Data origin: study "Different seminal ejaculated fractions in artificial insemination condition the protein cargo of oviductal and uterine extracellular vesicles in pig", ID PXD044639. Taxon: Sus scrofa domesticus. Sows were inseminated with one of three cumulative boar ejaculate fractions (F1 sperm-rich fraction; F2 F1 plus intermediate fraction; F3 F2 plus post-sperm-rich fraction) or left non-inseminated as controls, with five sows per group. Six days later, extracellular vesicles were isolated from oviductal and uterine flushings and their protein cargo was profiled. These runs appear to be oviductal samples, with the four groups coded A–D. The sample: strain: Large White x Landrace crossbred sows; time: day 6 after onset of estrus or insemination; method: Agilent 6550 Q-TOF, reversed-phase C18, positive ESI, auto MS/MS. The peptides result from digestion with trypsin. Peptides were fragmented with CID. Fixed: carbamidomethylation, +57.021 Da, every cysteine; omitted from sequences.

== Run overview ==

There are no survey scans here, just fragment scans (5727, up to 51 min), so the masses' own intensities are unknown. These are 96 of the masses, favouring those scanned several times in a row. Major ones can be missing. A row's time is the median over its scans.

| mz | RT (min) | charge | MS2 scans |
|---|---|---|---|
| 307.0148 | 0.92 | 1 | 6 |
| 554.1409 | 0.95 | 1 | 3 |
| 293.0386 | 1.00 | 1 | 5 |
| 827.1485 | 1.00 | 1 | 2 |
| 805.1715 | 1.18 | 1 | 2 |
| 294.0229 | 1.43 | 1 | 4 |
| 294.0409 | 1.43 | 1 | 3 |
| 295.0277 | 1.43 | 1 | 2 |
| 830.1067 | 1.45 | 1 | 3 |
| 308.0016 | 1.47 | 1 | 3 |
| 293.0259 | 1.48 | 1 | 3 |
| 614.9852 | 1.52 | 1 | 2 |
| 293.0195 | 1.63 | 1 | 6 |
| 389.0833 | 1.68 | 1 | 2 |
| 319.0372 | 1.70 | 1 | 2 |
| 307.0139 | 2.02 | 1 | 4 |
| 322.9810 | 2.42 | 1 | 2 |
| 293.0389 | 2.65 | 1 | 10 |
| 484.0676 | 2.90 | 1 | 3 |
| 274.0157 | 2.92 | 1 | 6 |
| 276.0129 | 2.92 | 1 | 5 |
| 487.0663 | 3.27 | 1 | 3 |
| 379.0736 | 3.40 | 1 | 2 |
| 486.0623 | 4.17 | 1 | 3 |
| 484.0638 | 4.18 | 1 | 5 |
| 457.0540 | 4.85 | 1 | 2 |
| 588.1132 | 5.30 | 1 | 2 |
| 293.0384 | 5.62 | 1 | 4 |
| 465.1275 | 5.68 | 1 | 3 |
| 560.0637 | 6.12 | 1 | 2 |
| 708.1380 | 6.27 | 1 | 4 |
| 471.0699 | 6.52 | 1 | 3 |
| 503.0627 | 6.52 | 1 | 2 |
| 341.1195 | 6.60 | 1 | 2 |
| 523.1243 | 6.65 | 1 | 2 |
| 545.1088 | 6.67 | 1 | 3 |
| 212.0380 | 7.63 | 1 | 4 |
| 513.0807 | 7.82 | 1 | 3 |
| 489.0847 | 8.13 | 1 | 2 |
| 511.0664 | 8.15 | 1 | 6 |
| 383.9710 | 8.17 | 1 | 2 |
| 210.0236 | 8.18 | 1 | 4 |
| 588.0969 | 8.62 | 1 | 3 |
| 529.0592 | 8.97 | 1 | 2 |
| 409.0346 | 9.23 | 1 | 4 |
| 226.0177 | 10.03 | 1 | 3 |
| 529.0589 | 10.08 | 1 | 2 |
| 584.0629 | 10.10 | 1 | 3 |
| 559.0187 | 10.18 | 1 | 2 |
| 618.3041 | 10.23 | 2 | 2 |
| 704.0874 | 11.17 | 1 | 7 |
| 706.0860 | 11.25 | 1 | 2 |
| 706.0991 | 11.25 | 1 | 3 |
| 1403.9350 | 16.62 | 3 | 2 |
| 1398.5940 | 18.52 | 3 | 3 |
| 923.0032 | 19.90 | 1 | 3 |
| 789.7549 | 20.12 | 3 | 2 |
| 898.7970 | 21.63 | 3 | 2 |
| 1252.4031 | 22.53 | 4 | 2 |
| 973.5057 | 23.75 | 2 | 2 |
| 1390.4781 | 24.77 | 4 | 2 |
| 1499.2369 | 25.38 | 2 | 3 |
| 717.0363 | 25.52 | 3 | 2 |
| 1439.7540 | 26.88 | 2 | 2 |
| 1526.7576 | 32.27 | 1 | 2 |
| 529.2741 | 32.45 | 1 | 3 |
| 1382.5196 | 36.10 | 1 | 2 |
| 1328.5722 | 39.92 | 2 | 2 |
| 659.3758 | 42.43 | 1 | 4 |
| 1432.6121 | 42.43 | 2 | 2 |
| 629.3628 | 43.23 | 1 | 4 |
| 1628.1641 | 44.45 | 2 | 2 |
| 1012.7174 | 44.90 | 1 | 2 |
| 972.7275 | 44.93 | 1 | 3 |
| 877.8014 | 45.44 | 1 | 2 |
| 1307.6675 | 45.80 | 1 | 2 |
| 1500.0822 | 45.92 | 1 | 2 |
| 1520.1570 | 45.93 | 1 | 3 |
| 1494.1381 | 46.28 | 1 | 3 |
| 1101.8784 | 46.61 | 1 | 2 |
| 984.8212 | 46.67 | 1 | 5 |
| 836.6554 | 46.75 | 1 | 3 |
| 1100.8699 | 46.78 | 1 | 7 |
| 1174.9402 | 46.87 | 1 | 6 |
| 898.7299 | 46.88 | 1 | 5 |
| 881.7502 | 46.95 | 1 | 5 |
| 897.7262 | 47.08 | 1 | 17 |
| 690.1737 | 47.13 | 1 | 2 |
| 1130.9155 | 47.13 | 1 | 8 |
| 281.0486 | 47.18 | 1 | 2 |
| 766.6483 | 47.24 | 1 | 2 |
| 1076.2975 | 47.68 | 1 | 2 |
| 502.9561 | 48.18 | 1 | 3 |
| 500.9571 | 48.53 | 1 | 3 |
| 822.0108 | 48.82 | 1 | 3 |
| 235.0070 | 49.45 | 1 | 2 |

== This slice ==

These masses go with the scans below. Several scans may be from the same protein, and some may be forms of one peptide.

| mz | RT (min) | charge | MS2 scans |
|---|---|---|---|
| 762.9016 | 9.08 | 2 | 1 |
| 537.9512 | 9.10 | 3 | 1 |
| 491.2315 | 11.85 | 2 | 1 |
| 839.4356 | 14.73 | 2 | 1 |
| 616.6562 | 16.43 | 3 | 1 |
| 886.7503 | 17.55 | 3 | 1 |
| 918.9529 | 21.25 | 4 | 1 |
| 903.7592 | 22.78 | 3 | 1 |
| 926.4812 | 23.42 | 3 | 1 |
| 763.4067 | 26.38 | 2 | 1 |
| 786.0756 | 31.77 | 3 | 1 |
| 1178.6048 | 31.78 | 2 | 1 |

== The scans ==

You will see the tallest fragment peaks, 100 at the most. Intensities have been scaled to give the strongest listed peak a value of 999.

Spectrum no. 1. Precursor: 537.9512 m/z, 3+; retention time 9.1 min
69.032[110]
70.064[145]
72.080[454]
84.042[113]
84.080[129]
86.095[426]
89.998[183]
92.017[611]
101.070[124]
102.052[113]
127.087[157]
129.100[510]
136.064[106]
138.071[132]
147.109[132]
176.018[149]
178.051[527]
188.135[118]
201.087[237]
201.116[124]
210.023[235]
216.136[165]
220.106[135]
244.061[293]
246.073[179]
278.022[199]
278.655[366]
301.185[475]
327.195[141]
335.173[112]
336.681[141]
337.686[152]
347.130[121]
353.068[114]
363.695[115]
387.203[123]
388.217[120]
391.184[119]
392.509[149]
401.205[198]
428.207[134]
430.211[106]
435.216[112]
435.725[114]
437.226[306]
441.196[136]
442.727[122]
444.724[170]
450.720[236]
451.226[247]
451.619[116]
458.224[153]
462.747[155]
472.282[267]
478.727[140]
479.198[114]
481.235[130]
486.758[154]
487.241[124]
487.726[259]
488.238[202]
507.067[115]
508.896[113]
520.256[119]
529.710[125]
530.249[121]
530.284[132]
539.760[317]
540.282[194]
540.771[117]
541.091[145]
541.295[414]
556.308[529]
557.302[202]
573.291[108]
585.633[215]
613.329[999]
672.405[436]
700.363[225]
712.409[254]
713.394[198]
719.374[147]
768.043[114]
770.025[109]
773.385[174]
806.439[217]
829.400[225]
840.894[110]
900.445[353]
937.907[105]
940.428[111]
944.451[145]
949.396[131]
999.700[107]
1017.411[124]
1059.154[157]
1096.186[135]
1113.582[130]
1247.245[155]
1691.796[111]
Ion assignments:
| m/z | ion |
|---|---|
| 301.185 | y3+ |
| 388.217 | y4+ |
| 556.308 | y6+ |
| 278.655 | y6++ |
| 613.329 | y7+ |
| 712.409 | y8+ |
| 216.136 | b2+ |
| 700.363 | b7+ |
| 829.400 | b8+ |
| 900.445 | b9+ |
| 450.720 | b9++ |
| 520.256 | b11-NH3++ |
| 70.064 | imm(P) |
| 72.080 | imm(V) |
| 84.080 | imm(K-NH3) |
| 86.095 | imm(L/I) |
| 451.226 | b9++ M+1 |
Putative peptide: SKNELGAEAVGPASPGK
How sure: 99%
From: Oviduct-specific glycoprotein (OVGP1, Q28990)

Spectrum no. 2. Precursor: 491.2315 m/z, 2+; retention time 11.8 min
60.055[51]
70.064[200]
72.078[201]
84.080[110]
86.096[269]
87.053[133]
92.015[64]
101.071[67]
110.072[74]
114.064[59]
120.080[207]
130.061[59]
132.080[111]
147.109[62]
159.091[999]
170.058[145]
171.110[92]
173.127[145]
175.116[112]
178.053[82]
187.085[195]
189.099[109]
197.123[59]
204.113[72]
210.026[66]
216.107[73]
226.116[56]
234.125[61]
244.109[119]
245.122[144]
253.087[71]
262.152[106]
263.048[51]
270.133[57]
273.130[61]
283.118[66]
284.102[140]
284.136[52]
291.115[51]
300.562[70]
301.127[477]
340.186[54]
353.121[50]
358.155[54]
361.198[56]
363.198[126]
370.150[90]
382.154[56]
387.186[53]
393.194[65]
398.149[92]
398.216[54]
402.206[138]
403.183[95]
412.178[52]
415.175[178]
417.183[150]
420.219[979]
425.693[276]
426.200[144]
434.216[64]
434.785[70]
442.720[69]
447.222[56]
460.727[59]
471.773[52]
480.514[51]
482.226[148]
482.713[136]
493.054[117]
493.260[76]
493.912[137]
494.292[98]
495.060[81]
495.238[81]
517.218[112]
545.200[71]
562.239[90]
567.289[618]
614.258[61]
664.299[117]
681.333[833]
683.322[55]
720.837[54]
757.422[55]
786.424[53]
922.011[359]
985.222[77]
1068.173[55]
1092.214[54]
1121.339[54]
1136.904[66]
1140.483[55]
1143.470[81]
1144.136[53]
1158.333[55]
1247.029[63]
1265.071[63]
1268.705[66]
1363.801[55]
Ion assignments:
| m/z | ion |
|---|---|
| 175.116 | y1+ |
| 262.152 | y2+ |
| 363.198 | y3+ |
| 420.219 | y4+ |
| 567.289 | y5+ |
| 681.333 | y6+ |
| 434.216 | y7++ |
| 301.127 | b3+ |
| 415.175 | b4+ |
| 562.239 | b5+ |
| 245.122 | y2-NH3+ |
| 402.206 | y4-H2O+ |
| 664.299 | y6-NH3+ |
| 425.693 | y7-NH3++ |
| 283.118 | b3-H2O+ |
| 398.149 | b4-NH3+ |
| 273.130 | a3+ |
| 482.226 | p-H2O++ |
| 482.713 | p-NH3++ |
| 244.109 | GW internal |
| 120.080 | imm(F) |
| 159.091 | imm(W) |
Putative peptide: GGWNFGTSR
How sure: 99%
From: Oviduct-specific glycoprotein (OVGP1, Q28990)

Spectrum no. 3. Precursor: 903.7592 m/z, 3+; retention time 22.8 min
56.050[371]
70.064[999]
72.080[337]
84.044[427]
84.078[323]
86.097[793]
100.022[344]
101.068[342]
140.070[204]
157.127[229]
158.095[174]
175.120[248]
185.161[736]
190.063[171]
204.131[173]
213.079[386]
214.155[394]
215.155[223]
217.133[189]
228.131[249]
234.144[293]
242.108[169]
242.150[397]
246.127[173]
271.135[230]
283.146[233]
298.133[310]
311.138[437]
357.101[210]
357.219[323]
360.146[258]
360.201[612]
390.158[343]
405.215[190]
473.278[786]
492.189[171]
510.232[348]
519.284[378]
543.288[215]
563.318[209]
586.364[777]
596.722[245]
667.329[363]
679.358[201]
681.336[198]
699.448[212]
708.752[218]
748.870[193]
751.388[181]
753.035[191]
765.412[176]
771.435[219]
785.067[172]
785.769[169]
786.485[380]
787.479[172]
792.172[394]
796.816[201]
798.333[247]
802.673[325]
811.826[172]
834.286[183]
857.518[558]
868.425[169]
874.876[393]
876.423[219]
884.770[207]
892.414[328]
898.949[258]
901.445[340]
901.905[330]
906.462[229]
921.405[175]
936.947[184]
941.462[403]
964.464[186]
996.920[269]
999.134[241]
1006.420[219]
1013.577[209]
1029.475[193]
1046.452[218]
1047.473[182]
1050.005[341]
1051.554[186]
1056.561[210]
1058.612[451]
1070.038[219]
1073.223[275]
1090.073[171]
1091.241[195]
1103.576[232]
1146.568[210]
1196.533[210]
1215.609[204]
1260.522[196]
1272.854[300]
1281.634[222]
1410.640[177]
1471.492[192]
Ion assignments:
| m/z | ion |
|---|---|
| 175.120 | y1+ |
| 360.201 | y3+ |
| 473.278 | y4+ |
| 586.364 | y5+ |
| 699.448 | y6+ |
| 786.485 | y7+ |
| 857.518 | y8+ |
| 543.288 | b5+ |
| 1046.452 | b9+ |
| 158.095 | y1-NH3+ |
| 185.161 | a2+ |
| 72.080 | imm(V) |
| 84.044 | imm(E-H2O) |
| 86.097 | imm(L/I) |
Putative peptide: VLCLGDCEVTNSGCSSLASLLLANR
How sure: 90%
From: Ribonuclease inhibitor (RNH1, P10775)

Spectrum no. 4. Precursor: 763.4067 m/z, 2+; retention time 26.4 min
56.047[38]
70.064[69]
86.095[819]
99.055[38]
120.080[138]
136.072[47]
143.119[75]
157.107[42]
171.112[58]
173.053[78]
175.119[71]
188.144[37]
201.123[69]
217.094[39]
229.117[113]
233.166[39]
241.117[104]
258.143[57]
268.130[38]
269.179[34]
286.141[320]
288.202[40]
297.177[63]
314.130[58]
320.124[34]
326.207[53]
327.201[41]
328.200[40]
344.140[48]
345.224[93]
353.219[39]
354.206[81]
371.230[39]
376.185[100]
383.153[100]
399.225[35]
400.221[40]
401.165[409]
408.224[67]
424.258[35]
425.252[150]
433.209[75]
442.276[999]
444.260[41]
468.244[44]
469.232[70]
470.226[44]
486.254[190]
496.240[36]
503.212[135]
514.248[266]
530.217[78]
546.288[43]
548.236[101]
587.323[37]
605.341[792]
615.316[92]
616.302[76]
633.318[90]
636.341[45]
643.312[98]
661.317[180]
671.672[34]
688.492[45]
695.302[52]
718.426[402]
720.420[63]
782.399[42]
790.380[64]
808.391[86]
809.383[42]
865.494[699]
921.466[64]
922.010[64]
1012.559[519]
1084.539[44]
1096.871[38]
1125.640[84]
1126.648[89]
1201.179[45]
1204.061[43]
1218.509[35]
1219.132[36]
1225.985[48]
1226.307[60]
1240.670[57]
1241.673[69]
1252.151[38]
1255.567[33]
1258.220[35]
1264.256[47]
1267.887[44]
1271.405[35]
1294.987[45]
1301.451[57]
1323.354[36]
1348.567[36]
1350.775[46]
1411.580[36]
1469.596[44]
Ion assignments:
| m/z | ion |
|---|---|
| 175.119 | y1+ |
| 288.202 | y2+ |
| 345.224 | y3+ |
| 442.276 | y4+ |
| 605.341 | y5+ |
| 718.426 | y6+ |
| 865.494 | y7+ |
| 1012.559 | y8+ |
| 1125.640 | y9+ |
| 1240.670 | y10+ |
| 173.053 | b2+ |
| 286.141 | b3+ |
| 401.165 | b4+ |
| 514.248 | b5+ |
| 661.317 | b6+ |
| 808.391 | b7+ |
| 921.466 | b8+ |
| 1084.539 | b9+ |
| 157.107 | y1-H2O+ |
| 328.200 | y3-NH3+ |
| 425.252 | y4-NH3+ |
| 268.130 | b3-H2O+ |
| 383.153 | b4-H2O+ |
| 496.240 | b5-H2O+ |
| 643.312 | b6-H2O+ |
| 790.380 | b7-H2O+ |
| 258.143 | a3+ |
| 486.254 | a5+ |
| 633.318 | a6+ |
| 143.119 | GL-CO internal |
| 171.112 | GL internal |
| 201.123 | LD-CO internal |
| 229.117 | LD internal |
| 376.185 | DLF internal |
| 399.225 | GLDL internal |
| 408.224 | LFF internal |
| 70.064 | imm(P) |
| 86.095 | imm(L/I) |
| 120.080 | imm(F) |
| 1126.648 | y9+ M+1 |
| 1241.673 | y10+ M+1 |
Putative peptide: DGLDLFFLYPGLR
How sure: 99%
From: Oviduct-specific glycoprotein (OVGP1, Q28990)

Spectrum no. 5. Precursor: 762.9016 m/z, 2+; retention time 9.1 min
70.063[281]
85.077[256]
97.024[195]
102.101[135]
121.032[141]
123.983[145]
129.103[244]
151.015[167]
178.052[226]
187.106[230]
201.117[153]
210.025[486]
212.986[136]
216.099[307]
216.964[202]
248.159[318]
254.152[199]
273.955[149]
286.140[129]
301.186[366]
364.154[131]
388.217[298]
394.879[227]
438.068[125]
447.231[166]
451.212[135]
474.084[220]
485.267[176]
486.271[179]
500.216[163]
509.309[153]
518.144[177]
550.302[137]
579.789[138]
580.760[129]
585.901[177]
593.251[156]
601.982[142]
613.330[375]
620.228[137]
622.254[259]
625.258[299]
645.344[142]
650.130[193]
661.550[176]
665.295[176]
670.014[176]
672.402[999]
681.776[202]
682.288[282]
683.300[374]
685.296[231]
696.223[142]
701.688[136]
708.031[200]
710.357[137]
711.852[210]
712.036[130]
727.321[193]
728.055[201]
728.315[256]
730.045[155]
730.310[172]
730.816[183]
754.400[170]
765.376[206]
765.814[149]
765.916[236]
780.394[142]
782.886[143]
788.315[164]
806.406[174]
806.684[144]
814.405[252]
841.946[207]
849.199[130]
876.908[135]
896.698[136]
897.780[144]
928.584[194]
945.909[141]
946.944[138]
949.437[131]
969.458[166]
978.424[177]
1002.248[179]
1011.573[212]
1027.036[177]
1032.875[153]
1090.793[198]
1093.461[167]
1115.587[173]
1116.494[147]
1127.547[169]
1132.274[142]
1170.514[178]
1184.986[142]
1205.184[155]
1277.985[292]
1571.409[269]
Relative to scan 1, this peptide measures about 87.04 Da lighter. Shared peaks include scan 1's y3+ and y4+. Shifted by that mass: scan 1's b7+ to 613.330 (b6+ here).
Ion assignments:
| m/z | ion |
|---|---|
| 301.186 | y3+ |
| 388.217 | y4+ |
| 485.267 | b4+ |
| 613.330 | b6+ |
| 129.103 | y1-H2O+ |
| 187.106 | y2-NH3+ |
| 754.400 | p-NH3++ |
| 70.063 | imm(P) |
Putative peptide: KNELGAEAVGPASPGK
How sure: 50%
From: Oviduct-specific glycoprotein (OVGP1, Q28990), if the peptide is right

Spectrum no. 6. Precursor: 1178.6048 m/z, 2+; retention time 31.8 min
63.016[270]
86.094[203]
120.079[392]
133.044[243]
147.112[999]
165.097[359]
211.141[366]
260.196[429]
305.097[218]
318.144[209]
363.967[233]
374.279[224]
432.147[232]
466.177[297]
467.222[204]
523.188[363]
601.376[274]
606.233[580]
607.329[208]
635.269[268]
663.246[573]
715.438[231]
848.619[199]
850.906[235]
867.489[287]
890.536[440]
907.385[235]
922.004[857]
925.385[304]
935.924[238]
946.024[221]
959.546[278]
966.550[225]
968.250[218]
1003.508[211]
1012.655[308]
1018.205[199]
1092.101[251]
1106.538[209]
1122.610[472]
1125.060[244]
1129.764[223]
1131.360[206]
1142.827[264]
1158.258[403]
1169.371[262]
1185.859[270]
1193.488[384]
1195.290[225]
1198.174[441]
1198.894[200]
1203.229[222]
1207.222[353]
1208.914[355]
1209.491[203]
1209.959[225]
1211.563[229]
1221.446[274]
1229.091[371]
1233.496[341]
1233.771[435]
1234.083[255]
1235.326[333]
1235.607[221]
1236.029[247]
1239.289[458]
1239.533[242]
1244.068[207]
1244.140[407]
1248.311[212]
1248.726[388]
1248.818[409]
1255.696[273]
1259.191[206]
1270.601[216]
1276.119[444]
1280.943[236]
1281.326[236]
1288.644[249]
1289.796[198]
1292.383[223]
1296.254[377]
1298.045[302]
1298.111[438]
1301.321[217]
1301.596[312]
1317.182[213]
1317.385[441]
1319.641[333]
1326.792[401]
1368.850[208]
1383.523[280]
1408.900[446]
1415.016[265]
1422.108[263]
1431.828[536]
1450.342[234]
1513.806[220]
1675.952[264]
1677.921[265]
Ion assignments:
| m/z | ion |
|---|---|
| 147.112 | y1+ |
| 260.196 | y2+ |
| 715.438 | y6+ |
| 959.546 | y8+ |
| 1122.610 | y9+ |
| 1431.828 | y12+ |
| 1675.952 | y14+ |
| 946.024 | y17++ |
| 466.177 | b4+ |
| 523.188 | b5+ |
| 925.385 | b9+ |
| 606.233 | b6-H2O+ |
| 663.246 | b7-H2O+ |
| 907.385 | b9-H2O+ |
| 86.094 | imm(L/I) |
| 120.079 | imm(F) |
| 133.044 | imm(C(cam)) |
Putative peptide: GTFCGTGPFPLVYMLNDLLLK
How sure: 90%
From: Oviduct-specific glycoprotein (OVGP1, Q28990)

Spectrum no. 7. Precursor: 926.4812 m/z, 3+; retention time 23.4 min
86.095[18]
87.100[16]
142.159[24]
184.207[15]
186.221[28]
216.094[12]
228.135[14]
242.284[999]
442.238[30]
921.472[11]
Ion assignments:
| m/z | ion |
|---|---|
| 442.238 | y4+ |
| 228.135 | b2+ |
| 86.095 | imm(L/I) |
Putative peptide: LNMQAILDATASQGEPIQELLVTHGK
How sure: 60%
From: Zinc finger MYND domain-containing protein 10 (ZMYND10, A0A8D0KFS8), if the peptide is right

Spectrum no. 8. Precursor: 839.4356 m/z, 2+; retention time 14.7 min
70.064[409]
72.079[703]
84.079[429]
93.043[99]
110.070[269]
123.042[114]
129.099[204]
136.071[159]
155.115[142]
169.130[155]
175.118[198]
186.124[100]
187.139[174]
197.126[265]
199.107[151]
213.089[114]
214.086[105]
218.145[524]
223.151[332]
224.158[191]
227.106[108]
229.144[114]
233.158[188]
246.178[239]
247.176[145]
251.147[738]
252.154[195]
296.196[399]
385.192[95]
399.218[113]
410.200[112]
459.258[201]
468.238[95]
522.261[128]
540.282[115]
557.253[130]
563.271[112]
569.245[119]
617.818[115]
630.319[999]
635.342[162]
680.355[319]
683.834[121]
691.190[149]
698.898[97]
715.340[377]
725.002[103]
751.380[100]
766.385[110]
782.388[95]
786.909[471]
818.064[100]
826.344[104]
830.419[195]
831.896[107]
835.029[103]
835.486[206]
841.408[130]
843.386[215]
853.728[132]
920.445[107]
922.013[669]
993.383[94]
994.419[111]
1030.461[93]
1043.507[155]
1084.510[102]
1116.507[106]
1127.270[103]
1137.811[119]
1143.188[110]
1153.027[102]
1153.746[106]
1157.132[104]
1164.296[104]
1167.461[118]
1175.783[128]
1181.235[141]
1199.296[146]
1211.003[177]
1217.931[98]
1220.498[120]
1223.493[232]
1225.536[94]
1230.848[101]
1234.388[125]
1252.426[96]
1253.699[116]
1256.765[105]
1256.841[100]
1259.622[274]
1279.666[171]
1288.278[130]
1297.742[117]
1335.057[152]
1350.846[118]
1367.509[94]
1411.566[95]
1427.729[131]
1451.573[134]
Ion assignments:
| m/z | ion |
|---|---|
| 246.178 | y2+ |
| 715.340 | y6+ |
| 843.386 | y7+ |
| 1043.507 | y9+ |
| 251.147 | b2+ |
| 522.261 | b5+ |
| 635.342 | b6+ |
| 223.151 | a2+ |
| 830.419 | p-H2O++ |
| 70.064 | imm(P) |
| 72.079 | imm(V) |
| 84.079 | imm(K-NH3) |
| 110.070 | imm(H) |
Putative peptide: HLGDVISIQPCPDVK
How sure: 55%
From: Transitional endoplasmic reticulum ATPase (VCP, P03974), if the peptide is right

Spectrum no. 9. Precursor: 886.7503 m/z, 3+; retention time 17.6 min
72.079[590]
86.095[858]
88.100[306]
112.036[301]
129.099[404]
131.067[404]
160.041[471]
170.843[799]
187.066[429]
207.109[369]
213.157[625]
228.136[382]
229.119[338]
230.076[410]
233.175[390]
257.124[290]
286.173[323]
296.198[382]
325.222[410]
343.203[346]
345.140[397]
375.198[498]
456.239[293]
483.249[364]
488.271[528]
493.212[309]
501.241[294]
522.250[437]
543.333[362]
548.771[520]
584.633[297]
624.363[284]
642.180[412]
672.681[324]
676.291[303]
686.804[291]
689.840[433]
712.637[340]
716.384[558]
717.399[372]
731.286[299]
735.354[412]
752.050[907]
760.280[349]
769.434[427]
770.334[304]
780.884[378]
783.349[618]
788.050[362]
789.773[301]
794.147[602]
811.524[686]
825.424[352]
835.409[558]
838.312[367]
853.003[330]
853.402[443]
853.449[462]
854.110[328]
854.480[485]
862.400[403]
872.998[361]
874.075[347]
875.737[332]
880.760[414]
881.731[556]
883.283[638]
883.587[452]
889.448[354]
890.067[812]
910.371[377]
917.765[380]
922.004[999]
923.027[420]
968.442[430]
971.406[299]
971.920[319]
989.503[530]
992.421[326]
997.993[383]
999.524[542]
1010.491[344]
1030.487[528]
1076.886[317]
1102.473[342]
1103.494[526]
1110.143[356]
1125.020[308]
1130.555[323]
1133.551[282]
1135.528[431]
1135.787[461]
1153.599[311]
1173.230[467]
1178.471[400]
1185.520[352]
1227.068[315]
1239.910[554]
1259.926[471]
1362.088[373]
Ion assignments:
| m/z | ion |
|---|---|
| 375.198 | y3+ |
| 488.271 | y4+ |
| 716.384 | y6+ |
| 989.503 | y8+ |
| 780.884 | y13++ |
| 862.400 | y14++ |
| 456.239 | b5+ |
| 971.920 | b17++ |
| 853.402 | y14-H2O++ |
| 880.760 | p-H2O+++ |
| 72.079 | imm(V) |
| 86.095 | imm(L/I) |
Putative peptide: EGLGVNEVHYVDNQDCIDLIEAR
How sure: 90%
From: Unconventional myosin-VI (MYO6, Q29122)

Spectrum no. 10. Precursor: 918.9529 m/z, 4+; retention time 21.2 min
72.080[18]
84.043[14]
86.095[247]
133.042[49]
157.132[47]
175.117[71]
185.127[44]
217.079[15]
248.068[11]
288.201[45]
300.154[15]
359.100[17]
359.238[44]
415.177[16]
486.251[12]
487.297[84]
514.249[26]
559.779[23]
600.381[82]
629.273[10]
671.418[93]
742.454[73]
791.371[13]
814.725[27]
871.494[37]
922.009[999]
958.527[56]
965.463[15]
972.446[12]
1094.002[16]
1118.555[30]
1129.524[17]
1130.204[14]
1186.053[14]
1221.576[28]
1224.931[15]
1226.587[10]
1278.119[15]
Ion assignments:
| m/z | ion |
|---|---|
| 175.117 | y1+ |
| 288.201 | y2+ |
| 359.238 | y3+ |
| 487.297 | y4+ |
| 600.381 | y5+ |
| 671.418 | y6+ |
| 742.454 | y7+ |
| 871.494 | y8+ |
| 958.527 | y9+ |
| 1118.555 | y10+ |
| 559.779 | y10++ |
| 185.127 | b2+ |
| 300.154 | b3+ |
| 415.177 | b4+ |
| 514.249 | b5+ |
| 629.273 | b6+ |
| 972.446 | b18++ |
| 1094.002 | b21++ |
| 1186.053 | b23++ |
| 1221.576 | b24++ |
| 814.725 | b24+++ |
| 1278.119 | b25++ |
| 157.132 | a2+ |
| 486.251 | a5+ |
| 1224.931 | p+++ |
| 217.079 | SE internal |
| 248.068 | CS internal |
| 72.080 | imm(V) |
| 84.043 | imm(E-H2O) |
| 86.095 | imm(L/I) |
| 133.042 | imm(C(cam)) |
Putative peptide: LADDVDLEQVANETHGHVGADLAALCSEAALQAIR
How sure: 99%
From: Transitional endoplasmic reticulum ATPase (VCP, P03974)

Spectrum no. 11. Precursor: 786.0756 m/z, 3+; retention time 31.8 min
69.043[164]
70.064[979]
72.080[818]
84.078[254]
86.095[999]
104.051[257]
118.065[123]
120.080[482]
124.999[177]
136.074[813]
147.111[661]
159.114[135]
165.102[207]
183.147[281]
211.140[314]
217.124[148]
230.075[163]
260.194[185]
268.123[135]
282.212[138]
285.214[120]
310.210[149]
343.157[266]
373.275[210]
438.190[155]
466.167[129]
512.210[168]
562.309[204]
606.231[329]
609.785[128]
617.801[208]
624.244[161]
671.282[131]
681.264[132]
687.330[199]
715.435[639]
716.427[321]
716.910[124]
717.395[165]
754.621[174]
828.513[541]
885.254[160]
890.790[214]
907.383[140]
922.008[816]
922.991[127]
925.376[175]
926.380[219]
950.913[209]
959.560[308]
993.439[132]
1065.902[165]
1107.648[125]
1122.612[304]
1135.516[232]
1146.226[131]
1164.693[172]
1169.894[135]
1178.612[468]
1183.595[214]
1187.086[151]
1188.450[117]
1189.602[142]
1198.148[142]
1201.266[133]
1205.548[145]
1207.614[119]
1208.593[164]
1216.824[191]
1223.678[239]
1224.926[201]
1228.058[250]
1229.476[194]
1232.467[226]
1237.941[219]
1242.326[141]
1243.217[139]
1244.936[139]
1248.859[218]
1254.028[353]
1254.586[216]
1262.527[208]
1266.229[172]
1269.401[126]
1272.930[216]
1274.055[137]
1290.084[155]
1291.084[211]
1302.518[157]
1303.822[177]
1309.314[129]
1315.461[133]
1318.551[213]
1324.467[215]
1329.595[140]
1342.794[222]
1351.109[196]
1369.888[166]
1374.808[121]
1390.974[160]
The same neutral mass as scan 6, at another charge and at about the same time. Shared peaks include scan 6's b4+, b9+, y1+, y2+, y6+, y8+ and y9+.
Ion assignments:
| m/z | ion |
|---|---|
| 147.111 | y1+ |
| 260.194 | y2+ |
| 373.275 | y3+ |
| 715.435 | y6+ |
| 828.513 | y7+ |
| 959.560 | y8+ |
| 1122.612 | y9+ |
| 716.427 | y12++ |
| 466.167 | b4+ |
| 624.244 | b6+ |
| 681.264 | b7+ |
| 925.376 | b9+ |
| 1135.516 | b11+ |
| 606.231 | b6-H2O+ |
| 907.383 | b9-H2O+ |
| 310.210 | PLV internal |
| 343.157 | LND internal |
| 717.395 | PFPLVY internal |
| 70.064 | imm(P) |
| 72.080 | imm(V) |
| 86.095 | imm(L/I) |
| 104.051 | imm(M) |
| 120.080 | imm(F) |
| 136.074 | imm(Y) |
Putative peptide: GTFCGTGPFPLVYMLNDLLLK
How sure: 99%
From: Oviduct-specific glycoprotein (OVGP1, Q28990)

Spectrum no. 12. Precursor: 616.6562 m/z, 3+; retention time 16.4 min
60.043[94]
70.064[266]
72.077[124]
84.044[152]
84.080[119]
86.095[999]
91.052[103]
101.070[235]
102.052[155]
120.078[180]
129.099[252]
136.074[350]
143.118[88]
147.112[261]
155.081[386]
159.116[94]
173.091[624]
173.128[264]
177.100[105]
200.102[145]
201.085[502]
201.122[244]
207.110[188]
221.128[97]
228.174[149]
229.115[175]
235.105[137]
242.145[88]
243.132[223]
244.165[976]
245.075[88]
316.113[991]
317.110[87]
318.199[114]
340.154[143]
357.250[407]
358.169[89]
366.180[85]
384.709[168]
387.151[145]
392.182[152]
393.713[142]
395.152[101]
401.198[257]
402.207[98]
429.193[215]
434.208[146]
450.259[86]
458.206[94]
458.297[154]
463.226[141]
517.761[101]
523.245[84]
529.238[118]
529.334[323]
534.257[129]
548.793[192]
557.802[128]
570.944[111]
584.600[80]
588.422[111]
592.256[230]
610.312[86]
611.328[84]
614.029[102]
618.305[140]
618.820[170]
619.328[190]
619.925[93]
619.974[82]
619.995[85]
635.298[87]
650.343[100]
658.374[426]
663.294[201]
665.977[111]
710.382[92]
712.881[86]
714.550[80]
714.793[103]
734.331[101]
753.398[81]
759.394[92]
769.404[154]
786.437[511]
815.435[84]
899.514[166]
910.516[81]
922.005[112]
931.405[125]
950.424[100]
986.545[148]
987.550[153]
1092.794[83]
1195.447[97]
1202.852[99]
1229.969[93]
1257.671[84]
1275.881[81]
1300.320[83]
Ion assignments:
| m/z | ion |
|---|---|
| 147.112 | y1+ |
| 244.165 | y2+ |
| 357.250 | y3+ |
| 458.297 | y4+ |
| 529.334 | y5+ |
| 658.374 | y6+ |
| 786.437 | y7+ |
| 393.713 | y7++ |
| 899.514 | y8+ |
| 450.259 | y8++ |
| 986.545 | y9+ |
| 557.802 | y10++ |
| 710.382 | y13++ |
| 201.085 | b2+ |
| 316.113 | b3+ |
| 429.193 | b4+ |
| 592.256 | b5+ |
| 663.294 | b6+ |
| 734.331 | b7+ |
| 769.404 | y7-NH3+ |
| 384.709 | y7-H2O++ |
| 548.793 | y10-H2O++ |
| 815.435 | y15-H2O++ |
| 931.405 | b9-H2O+ |
| 173.091 | a2+ |
| 401.198 | a4+ |
| 635.298 | a6+ |
| 173.128 | SL-CO internal |
| 200.102 | AQ internal |
| 201.122 | SL internal |
| 207.110 | YA-CO internal |
| 229.115 | DI internal |
| 235.105 | YA internal |
| 245.075 | ED internal |
| 358.169 | AAQS internal |
| 392.182 | DIY internal |
| 60.043 | imm(S) |
| 70.064 | imm(P) |
| 84.044 | imm(E-H2O) |
| 84.080 | imm(K-NH3) |
| 86.095 | imm(L/I) |
| 101.070 | imm(Q) |
| 136.074 | imm(Y) |
| 987.550 | y9+ M+1 |
Putative peptide: AEDIYAAQSLQEATLPK
How sure: 99%
From: G protein-coupled receptor class C group 5 member C (GPRC5C, A0A287BM30)

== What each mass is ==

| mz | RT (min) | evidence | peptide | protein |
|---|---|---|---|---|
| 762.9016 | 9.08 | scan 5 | KNELGAEAVGPASPGK (uncertain) | OVGP1, if the peptide is right |
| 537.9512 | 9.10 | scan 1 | SKNELGAEAVGPASPGK | OVGP1 |
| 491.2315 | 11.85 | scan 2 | GGWNFGTSR | OVGP1 |
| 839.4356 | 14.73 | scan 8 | HLGDVISIQPCPDVK (uncertain) | VCP, if the peptide is right |
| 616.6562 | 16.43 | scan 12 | AEDIYAAQSLQEATLPK | GPRC5C |
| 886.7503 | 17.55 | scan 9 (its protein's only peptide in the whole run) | EGLGVNEVHYVDNQDCIDLIEAR | MYO6 (rests on one peptide) |
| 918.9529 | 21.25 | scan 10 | LADDVDLEQVANETHGHVGADLAALCSEAALQAIR | VCP |
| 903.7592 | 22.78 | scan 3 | VLCLGDCEVTNSGCSSLASLLLANR | RNH1 |
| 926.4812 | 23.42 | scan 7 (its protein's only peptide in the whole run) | LNMQAILDATASQGEPIQELLVTHGK (uncertain) | ZMYND10, if the peptide is right (rests on one peptide) |
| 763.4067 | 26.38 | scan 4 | DGLDLFFLYPGLR | OVGP1 |
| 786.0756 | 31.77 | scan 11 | GTFCGTGPFPLVYMLNDLLLK | OVGP1 |
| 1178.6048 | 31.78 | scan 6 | GTFCGTGPFPLVYMLNDLLLK | OVGP1 |

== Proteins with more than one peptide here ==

- Scans 1, 2, 4, 6 and 11: 4 peptides of Oviduct-specific glycoprotein (OVGP1, Q28990). These scans cover residues 98-106, 134-146, 273-289 and 364-384 of its 527 residues. Scan 5 may belong here too.